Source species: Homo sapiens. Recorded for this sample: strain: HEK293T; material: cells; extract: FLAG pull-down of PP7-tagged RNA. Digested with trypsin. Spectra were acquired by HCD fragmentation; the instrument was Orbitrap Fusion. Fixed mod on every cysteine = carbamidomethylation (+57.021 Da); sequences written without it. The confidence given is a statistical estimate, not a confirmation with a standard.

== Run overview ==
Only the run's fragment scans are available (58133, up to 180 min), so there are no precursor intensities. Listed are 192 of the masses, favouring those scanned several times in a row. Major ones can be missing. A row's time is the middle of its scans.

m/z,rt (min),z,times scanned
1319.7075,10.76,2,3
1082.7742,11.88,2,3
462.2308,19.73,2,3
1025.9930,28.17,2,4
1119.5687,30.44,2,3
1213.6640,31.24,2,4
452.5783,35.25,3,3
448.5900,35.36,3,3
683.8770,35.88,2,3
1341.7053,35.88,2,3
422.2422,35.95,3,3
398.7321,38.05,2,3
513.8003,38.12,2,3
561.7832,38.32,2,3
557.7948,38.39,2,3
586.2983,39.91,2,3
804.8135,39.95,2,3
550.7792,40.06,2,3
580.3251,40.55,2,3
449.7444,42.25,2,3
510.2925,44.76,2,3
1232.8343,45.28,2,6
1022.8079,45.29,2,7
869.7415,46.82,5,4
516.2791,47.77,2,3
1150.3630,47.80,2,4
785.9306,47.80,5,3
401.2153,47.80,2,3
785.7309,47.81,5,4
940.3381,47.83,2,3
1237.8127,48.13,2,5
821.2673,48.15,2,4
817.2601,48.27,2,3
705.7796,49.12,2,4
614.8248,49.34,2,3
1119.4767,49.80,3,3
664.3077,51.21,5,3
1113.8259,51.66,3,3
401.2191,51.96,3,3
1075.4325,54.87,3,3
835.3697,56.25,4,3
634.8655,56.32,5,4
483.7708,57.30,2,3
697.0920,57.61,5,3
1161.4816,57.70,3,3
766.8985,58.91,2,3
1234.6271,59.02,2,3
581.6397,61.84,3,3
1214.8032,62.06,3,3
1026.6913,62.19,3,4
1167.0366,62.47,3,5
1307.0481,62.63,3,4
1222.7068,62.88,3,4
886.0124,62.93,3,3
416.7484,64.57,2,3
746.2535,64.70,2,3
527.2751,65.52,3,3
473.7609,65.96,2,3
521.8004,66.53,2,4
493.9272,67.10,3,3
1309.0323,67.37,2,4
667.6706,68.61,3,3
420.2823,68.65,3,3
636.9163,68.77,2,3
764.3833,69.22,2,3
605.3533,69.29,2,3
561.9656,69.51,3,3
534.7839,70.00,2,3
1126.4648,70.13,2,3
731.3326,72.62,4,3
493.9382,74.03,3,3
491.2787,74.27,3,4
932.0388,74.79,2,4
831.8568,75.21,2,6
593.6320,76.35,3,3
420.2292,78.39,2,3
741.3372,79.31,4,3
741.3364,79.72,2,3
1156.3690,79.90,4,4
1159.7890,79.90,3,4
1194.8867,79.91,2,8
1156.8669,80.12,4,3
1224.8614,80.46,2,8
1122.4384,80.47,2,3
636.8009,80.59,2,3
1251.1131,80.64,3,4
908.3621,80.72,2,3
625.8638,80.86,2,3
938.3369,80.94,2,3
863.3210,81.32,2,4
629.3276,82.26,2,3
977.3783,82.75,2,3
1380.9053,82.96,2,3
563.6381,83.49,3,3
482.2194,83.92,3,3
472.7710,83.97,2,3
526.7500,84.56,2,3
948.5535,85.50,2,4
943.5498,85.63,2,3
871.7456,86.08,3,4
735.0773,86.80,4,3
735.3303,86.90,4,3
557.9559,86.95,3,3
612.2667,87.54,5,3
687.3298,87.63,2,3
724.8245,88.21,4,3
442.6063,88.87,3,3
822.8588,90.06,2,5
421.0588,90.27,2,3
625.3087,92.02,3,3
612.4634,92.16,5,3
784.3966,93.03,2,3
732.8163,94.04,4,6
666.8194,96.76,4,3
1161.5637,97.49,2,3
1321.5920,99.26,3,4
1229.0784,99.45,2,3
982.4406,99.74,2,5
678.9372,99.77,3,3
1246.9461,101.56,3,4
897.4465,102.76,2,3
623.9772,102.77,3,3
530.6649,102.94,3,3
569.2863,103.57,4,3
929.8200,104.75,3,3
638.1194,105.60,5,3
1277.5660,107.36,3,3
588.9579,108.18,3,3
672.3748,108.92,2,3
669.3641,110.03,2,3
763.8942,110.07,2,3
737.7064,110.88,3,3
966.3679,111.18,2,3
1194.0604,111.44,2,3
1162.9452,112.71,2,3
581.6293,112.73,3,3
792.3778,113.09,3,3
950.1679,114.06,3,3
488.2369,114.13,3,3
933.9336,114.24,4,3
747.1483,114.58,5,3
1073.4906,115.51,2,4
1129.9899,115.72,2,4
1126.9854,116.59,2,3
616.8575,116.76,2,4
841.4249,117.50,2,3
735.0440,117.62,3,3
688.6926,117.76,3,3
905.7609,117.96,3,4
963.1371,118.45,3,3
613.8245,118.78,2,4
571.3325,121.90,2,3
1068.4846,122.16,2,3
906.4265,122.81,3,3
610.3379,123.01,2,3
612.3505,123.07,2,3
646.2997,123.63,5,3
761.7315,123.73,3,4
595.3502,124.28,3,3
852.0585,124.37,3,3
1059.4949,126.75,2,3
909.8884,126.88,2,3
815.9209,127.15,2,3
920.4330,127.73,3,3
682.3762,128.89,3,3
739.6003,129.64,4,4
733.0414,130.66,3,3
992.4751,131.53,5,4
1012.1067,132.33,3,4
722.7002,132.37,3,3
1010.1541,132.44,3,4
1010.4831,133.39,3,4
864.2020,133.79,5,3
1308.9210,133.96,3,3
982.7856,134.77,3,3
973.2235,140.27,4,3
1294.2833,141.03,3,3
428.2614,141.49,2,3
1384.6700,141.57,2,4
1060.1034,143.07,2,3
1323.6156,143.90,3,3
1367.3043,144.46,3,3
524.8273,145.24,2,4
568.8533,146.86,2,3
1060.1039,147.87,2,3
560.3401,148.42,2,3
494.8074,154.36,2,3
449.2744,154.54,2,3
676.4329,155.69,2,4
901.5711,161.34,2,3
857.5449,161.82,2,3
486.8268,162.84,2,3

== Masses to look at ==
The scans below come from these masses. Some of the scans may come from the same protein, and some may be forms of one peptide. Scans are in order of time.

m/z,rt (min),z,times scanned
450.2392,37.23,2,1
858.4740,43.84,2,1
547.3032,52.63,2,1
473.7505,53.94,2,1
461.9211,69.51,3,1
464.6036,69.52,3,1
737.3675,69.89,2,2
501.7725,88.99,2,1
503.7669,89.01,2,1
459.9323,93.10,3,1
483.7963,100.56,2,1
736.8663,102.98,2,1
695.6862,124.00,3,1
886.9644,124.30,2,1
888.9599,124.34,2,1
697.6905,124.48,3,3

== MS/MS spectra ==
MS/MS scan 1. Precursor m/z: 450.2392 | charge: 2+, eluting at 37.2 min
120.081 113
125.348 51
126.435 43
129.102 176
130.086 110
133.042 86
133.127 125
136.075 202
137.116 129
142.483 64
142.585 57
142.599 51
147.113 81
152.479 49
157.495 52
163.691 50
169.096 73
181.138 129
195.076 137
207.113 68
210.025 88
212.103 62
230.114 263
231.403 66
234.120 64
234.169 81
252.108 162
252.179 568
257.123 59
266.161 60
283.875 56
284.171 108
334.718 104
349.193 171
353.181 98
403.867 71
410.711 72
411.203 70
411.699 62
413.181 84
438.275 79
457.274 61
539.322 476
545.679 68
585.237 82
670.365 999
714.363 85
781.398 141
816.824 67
Labelled peaks:
- 181.138: y1 +R[Label:13C(6)]
- 438.275: y4 +SAV
- 539.322: y5 +T
- 670.365: y6 +M
- 230.114: b2 +TQ
- 781.398: y7-NH3
- 212.103: b2-H2O
Leading candidate: TQMTSAVR[Label:13C(6)] - 99%

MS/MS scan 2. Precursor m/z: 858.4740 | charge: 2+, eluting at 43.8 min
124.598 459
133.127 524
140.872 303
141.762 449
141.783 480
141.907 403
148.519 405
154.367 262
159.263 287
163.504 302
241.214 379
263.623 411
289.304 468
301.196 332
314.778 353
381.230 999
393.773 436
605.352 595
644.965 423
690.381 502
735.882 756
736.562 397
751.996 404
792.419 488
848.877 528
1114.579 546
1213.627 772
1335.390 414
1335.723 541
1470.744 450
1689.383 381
Labelled peaks:
- 381.230: y3 +TEK[Label:2H(4)]
- 1114.579: y9
- 1213.627: y10 +V
- 1470.744: y12 +EQ
- 735.882: y12++
- 792.419: y13++ +I
- 1335.723: b11
- 133.127: y1-H2O
- 605.352: y5-H2O
Leading candidate: K[Label:2H(4)]IEQVDK[Label:2H(4)]EDEITEK[Label:2H(4)] - 65%

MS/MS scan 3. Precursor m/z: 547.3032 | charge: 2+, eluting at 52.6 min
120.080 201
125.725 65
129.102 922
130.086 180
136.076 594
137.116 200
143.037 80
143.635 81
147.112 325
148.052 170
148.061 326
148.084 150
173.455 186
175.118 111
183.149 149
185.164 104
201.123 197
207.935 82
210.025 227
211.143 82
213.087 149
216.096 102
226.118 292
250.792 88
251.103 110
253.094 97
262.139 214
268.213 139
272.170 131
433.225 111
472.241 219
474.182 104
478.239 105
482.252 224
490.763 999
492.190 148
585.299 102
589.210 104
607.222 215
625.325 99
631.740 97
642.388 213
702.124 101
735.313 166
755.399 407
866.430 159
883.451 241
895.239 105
Labelled peaks:
- 268.213: y2 +LK[Label:13C(6)15N(2)]
- 755.399: y6
- 883.451: y7 +Q
- 490.763: y8++ +P
- 211.143: b2 +LP
- 137.116: y1-H2O
- 866.430: y7-NH3
- 433.225: y7-H2O++
- 482.252: y8-NH3++
- 183.149: a2
Leading candidate: LPQTEQELK[Label:13C(6)15N(2)] - 98%

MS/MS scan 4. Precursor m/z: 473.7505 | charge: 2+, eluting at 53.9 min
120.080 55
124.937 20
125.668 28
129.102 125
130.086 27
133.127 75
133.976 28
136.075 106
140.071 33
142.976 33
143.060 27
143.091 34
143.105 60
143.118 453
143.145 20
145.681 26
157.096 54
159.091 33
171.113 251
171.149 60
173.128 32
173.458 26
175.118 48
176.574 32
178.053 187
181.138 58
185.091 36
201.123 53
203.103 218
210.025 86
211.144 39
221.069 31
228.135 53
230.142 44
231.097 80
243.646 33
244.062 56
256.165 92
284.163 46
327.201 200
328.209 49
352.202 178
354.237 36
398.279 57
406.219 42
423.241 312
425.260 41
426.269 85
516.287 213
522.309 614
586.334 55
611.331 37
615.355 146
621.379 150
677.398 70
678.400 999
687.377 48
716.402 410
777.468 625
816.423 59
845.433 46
Labelled peaks:
- 181.138: y1 +R[Label:13C(6)]
- 328.209: y2 +F
- 516.287: y4 +TS
- 615.355: y5 +V
- 716.402: y6 +T
- 231.097: b2 +TE
- 203.103: a2
- 120.080: imm(F)
Leading candidate: TETVTSFR[Label:13C(6)] - 99%

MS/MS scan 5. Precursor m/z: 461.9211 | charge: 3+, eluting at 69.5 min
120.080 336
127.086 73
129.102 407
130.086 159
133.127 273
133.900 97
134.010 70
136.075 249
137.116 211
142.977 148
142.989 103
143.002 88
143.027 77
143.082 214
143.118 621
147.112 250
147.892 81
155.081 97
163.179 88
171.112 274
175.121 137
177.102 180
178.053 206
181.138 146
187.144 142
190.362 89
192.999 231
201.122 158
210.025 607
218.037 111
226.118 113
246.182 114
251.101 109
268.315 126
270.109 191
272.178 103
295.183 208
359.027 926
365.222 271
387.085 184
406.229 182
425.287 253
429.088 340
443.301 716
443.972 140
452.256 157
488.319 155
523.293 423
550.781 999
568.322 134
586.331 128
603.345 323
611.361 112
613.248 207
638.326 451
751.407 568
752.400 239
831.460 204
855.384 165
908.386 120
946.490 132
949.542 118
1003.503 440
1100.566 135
Labelled peaks:
- 147.112: y1 +K
- 246.182: y2 +V
- 488.319: y4 +NK
- 603.345: y5 +D
- 831.460: y7 +EV
- 946.490: y8 +D
- 1003.503: y9 +G
- 1100.566: y10 +P
- 550.781: y10++
- 171.112: b2 +LG
- 129.102: y1-H2O
- 130.086: y1-NH3
- 143.118: a2
- 270.109: int(PGD)
- 613.248: int(PGDEVD)
Leading candidate: LGLPGDEVDNKVK - 99%

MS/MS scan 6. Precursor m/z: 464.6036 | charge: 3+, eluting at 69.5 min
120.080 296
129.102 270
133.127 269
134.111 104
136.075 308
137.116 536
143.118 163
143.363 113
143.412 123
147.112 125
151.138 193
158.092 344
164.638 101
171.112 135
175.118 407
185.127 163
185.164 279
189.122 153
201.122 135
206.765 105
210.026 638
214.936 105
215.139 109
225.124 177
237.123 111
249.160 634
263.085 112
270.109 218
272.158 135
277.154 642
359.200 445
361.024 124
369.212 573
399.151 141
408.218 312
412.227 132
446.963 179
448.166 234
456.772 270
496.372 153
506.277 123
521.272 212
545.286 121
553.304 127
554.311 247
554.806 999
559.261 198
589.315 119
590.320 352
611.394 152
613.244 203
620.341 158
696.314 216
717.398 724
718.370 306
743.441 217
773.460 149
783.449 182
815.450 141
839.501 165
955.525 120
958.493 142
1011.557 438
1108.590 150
Compared with scan 5, the neutral mass is about 8.05 Da heavier. The peaks in common include that scan's b2. Shifted by that mass: scan 5's y4 to 496.372, y5 to 611.394, y7 to 839.501, y9 to 1011.557, y10 to 1108.590.
Labelled peaks:
- 151.138: y1 +K[Label:2H(4)]
- 496.372: y4 +NK[Label:2H(4)]V
- 611.394: y5 +D
- 839.501: y7 +EV
- 1011.557: y9 +GD
- 506.277: y9++
- 1108.590: y10 +P
- 554.806: y10++
- 171.112: b2 +LG
- 553.304: b6
- 133.127: y1-H2O
- 134.111: y1-NH3
- 143.118: a2
Leading candidate: LGLPGDEVDNK[Label:2H(4)]VK[Label:2H(4)] - 99%

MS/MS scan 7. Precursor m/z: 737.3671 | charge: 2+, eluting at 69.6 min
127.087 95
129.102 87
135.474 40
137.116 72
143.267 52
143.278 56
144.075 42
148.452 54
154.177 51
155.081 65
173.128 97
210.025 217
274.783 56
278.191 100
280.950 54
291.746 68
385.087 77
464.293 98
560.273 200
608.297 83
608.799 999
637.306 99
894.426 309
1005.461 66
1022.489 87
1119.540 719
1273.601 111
Labelled peaks:
- 278.191: y2 +PR[Label:13C(6)]
- 464.293: y4 +SV
- 894.426: y8
- 1022.489: y9 +Q
- 1119.540: y10 +P
- 560.273: y10++
- 608.799: y11++ +P
- 1273.601: y12 +G
- 637.306: y12++
- 1005.461: y9-NH3
- 173.128: a2
- 127.087: int(GP-CO)
- 155.081: int(GP)
Leading candidate: SLGPPQGEEDSVPR[Label:13C(6)] - 99%

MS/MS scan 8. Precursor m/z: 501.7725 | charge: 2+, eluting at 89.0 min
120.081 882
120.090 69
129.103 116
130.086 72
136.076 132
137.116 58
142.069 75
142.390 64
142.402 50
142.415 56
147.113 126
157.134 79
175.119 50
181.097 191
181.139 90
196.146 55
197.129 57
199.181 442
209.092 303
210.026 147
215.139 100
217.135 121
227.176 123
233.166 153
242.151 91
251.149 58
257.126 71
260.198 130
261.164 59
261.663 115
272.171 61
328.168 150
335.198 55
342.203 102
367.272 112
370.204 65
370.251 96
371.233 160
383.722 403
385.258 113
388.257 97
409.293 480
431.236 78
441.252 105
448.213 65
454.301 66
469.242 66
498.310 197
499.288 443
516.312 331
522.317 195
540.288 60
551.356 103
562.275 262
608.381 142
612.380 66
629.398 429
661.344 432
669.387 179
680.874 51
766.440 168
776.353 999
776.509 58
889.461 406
Labelled peaks:
- 181.139: y1 +R[Label:13C(6)]
- 431.236: y3 +YS
- 562.275: y4 +M
- 661.344: y5 +V
- 889.461: y7 +LD
- 227.176: b2 +IL
- 342.203: b3 +D
- 199.181: a2
- 136.076: imm(Y)
Leading candidate: ILDVMYSR[Label:13C(6)] - 99%

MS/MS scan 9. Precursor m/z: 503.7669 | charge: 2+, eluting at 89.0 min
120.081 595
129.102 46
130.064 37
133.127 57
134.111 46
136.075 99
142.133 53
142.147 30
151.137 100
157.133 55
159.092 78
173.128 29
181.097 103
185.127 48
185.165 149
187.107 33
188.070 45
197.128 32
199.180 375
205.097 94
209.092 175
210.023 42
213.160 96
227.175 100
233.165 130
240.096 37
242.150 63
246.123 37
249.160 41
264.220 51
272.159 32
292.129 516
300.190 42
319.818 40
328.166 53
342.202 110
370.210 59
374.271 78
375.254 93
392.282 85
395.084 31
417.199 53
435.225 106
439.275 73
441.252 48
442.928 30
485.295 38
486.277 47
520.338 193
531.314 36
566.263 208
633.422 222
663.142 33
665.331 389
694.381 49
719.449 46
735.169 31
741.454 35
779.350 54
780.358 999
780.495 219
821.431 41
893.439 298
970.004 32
Against scan 8, this peptide measures about 3.99 Da heavier. Shared peaks include scan 8's b2 and b3. Moved by the same mass: scan 8's y1 to 185.127, y3 to 435.225, y4 to 566.263, y5 to 665.331, y7 to 893.439.
Labelled peaks:
- 185.127: y1 +R[Label:13C(6)15N(4)]
- 272.159: y2 +S
- 435.225: y3 +Y
- 566.263: y4 +M
- 665.331: y5 +V
- 780.358: y6 +D
- 893.439: y7 +L
- 227.175: b2 +IL
- 342.202: b3 +D
- 199.180: a2
- 136.075: imm(Y)
Leading candidate: ILDVMYSR[Label:13C(6)15N(4)] - 99%

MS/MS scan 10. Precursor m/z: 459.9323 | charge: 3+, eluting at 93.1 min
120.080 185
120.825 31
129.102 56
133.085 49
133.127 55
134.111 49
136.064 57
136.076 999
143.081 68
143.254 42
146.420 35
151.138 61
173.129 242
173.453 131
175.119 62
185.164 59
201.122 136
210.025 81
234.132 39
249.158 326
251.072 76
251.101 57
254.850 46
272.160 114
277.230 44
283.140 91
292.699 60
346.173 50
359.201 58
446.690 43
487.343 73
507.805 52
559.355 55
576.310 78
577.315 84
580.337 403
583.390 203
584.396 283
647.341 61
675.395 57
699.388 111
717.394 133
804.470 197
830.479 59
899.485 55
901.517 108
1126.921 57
Labelled peaks:
- 151.138: y1 +K[Label:2H(4)]
- 580.337: y5
- 717.394: y6 +H
- 359.201: y6++
- 830.479: y7 +L
- 901.517: y8 +A
- 507.805: y9++ +L
- 133.127: y1-H2O
- 134.111: y1-NH3
- 346.173: b3-H2O
- 249.158: a2
- 173.129: int(SL-CO)
- 201.122: int(SL)
- 251.101: int(YS)
- 272.160: int(SLA)
- 283.140: int(PNA)
- 120.080: imm(F)
- 136.076: imm(Y)
Leading candidate: LYSLALHPNAFK[Label:2H(4)] - 98%

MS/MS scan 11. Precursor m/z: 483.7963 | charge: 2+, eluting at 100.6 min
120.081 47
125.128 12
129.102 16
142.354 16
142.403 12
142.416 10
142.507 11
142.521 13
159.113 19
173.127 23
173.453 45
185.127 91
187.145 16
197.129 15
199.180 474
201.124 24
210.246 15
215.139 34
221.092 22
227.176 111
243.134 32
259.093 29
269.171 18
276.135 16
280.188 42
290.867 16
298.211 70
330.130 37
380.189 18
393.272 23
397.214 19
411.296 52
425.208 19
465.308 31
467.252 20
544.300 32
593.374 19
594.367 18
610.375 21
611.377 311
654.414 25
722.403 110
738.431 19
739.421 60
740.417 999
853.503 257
Labelled peaks:
- 185.127: y1 +R[Label:13C(6)15N(4)]
- 298.211: y2 +L
- 411.296: y3 +L
- 611.377: y5 +EA
- 740.417: y6 +E
- 853.503: y7 +L
- 227.176: b2 +LL
- 465.308: y4-NH3
- 722.403: y6-H2O
- 467.252: b4-H2O
- 199.180: a2
- 215.139: int(LE-CO)
- 243.134: int(LE)
- 259.093: int(EE)
- 330.130: int(EEA)
Leading candidate: LLEEALLR[Label:13C(6)15N(4)] - 99%

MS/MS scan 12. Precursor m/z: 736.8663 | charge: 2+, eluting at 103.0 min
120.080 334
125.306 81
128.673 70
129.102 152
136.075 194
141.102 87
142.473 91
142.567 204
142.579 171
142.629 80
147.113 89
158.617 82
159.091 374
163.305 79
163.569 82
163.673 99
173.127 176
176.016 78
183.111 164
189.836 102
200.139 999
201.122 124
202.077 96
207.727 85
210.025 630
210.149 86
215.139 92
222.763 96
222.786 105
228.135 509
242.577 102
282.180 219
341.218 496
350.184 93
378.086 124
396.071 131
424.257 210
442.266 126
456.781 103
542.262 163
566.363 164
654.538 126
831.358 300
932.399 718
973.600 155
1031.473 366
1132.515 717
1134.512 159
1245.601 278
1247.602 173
Labelled peaks:
- 282.180: y2 +MK[Label:2H(4)]
- 542.262: y4 +EM
- 831.358: y7 +SSD
- 932.399: y8 +T
- 1031.473: y9 +V
- 1132.515: y10 +T
- 1245.601: y11 +L
- 228.135: b2 +NL
- 341.218: b3 +L
- 442.266: b4 +T
- 424.257: b4-H2O
- 200.139: a2
- 173.127: int(TV-CO)
- 183.111: int(TV-H2O)
- 201.122: int(TV)
- 215.139: int(LT)
Leading candidate: NLLTVTSSDEMMK[Label:2H(4)] - 99%

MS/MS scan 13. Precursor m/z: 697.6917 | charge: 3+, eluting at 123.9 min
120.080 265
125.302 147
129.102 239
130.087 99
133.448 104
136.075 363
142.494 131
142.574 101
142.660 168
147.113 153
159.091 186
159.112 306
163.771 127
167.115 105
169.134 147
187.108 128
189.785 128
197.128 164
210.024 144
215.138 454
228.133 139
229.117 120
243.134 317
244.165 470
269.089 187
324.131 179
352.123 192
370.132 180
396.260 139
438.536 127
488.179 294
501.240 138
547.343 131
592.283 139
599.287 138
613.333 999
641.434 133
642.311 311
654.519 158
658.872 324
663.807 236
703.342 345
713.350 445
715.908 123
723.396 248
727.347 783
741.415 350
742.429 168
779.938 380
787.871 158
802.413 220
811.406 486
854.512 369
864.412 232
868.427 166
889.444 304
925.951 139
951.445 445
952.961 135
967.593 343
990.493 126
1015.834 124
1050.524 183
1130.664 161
Labelled peaks:
- 727.347: y6
- 864.412: y7 +H
- 951.445: y8 +S
- 1050.524: y9 +V
- 599.287: y10++ +F
- 663.807: y11++ +E
- 713.350: y12++ +V
- 811.406: y14++ +PV
- 868.427: y15++ +N
- 243.134: b2 +EL
- 802.413: y14-H2O++
- 215.138: a2
- 120.080: imm(F)
Leading candidate: ELLNPVVEFVSHPSTTCR[Label:13C(6)] - 99%

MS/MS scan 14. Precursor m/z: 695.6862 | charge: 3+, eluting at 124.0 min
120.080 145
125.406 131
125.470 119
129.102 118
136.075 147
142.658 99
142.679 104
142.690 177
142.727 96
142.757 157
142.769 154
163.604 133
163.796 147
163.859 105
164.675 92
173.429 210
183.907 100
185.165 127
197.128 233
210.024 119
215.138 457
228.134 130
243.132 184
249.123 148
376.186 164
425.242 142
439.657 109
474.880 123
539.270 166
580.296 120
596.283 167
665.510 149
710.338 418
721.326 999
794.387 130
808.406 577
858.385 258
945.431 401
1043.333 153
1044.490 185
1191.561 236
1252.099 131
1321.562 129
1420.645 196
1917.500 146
Against scan 13, this peptide measures about 6.02 Da lighter. The peaks in common include that scan's b2. Moved by the same mass, divided by the ion's charge: that scan's y6 to 721.326, y7 to 858.385, y8 to 945.431, y9 to 1044.490, y10++ to 596.283.
Labelled peaks:
- 721.326: y6
- 858.385: y7 +H
- 945.431: y8 +S
- 1044.490: y9 +V
- 1191.561: y10 +F
- 596.283: y10++
- 710.338: y12++ +VE
- 808.406: y14++ +PV
- 243.132: b2 +EL
- 215.138: a2
- 197.128: int(PV)
- 228.134: int(LN)
- 376.186: int(VEF)
- 425.242: int(PVVE)
- 120.080: imm(F)
Leading candidate: ELLNPVVEFVSHPSTTCR - 90%

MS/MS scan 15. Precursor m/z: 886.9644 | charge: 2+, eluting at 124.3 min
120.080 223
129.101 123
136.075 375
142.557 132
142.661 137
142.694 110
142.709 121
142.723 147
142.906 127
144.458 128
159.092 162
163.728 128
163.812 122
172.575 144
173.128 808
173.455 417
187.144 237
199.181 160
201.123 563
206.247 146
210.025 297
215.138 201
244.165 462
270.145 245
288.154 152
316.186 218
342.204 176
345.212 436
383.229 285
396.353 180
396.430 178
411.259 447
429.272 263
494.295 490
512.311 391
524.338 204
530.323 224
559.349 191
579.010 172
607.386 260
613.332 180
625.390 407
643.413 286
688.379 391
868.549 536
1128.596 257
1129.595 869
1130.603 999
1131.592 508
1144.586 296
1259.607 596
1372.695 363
Labelled peaks:
- 688.379: y6
- 1144.586: y10
- 1372.695: y12 +LD
- 201.123: b2 +TV
- 288.154: b3 +S
- 1259.607: b12
- 270.145: b3-H2O
- 383.229: b4-H2O
- 173.128: a2
- 136.075: imm(Y)
Leading candidate: TVSLLDENNVSSYLSK[Label:2H(4)] - 90%

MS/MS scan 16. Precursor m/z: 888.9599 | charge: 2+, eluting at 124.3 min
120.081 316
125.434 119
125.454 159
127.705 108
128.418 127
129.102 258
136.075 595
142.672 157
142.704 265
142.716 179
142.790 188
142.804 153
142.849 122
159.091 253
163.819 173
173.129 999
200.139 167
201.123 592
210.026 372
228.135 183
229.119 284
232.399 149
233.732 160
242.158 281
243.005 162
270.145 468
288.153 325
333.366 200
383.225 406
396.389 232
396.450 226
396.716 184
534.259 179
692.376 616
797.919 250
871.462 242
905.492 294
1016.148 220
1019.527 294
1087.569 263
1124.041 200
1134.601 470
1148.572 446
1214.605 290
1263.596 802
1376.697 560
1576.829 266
Compared with scan 15, the neutral mass is about 3.99 Da heavier. Recurring here: that scan's b2 and b3. Moved by the same mass: scan 15's y6 to 692.376, y10 to 1148.572, y12 to 1376.697.
Labelled peaks:
- 242.158: y2 +SK[Label:13C(6)15N(2)]
- 692.376: y6
- 905.492: y8 +NV
- 1019.527: y9 +N
- 1148.572: y10 +E
- 1263.596: y11 +D
- 1376.697: y12 +L
- 201.123: b2 +TV
- 288.153: b3 +S
- 270.145: b3-H2O
- 383.225: b4-H2O
- 173.129: a2
- 229.119: int(LD)
- 136.075: imm(Y)
Leading candidate: TVSLLDENNVSSYLSK[Label:13C(6)15N(2)] - 99%

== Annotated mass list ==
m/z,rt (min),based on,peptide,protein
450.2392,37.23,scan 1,TQMTSAVR[Label:13C(6)],PRKDC
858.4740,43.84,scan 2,K[Label:2H(4)]IEQVDK[Label:2H(4)]EDEITEK[Label:2H(4)] (uncertain),"NOP58, if the peptide is right"
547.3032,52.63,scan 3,LPQTEQELK[Label:13C(6)15N(2)],SMC4
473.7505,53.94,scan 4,TETVTSFR[Label:13C(6)],PRKDC
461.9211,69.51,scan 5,LGLPGDEVDNKVK,PRKDC
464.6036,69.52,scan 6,LGLPGDEVDNK[Label:2H(4)]VK[Label:2H(4)],PRKDC
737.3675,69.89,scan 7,SLGPPQGEEDSVPR[Label:13C(6)],PRKDC
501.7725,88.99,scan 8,ILDVMYSR[Label:13C(6)],PRKDC
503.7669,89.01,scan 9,ILDVMYSR[Label:13C(6)15N(4)],PRKDC
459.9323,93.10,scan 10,LYSLALHPNAFK[Label:2H(4)],PRKDC
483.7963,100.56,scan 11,LLEEALLR[Label:13C(6)15N(4)],PRKDC (or a close relative)
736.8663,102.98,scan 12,NLLTVTSSDEMMK[Label:2H(4)],PRKDC
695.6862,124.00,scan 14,ELLNPVVEFVSHPSTTCR,PRKDC
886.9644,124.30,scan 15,TVSLLDENNVSSYLSK[Label:2H(4)],PRKDC
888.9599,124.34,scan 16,TVSLLDENNVSSYLSK[Label:13C(6)15N(2)],PRKDC
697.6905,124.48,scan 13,ELLNPVVEFVSHPSTTCR[Label:13C(6)],PRKDC

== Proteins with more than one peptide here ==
- Scans 1, 4, 5, 6, 7, 8, 9, 10, 11, 12, 13, 14, 15 and 16: 10 peptides of DNA-dependent protein kinase catalytic subunit (PRKDC, P78527). These scans cover residues 206-213, 869-881, 1063-1074, 1876-1883, 2107-2120, 2453-2470, 2705-2717, 2892-2899, 3303-3318 and 3865-3872 of its 4128 residues. 1 of the peptides could also come from a close relative.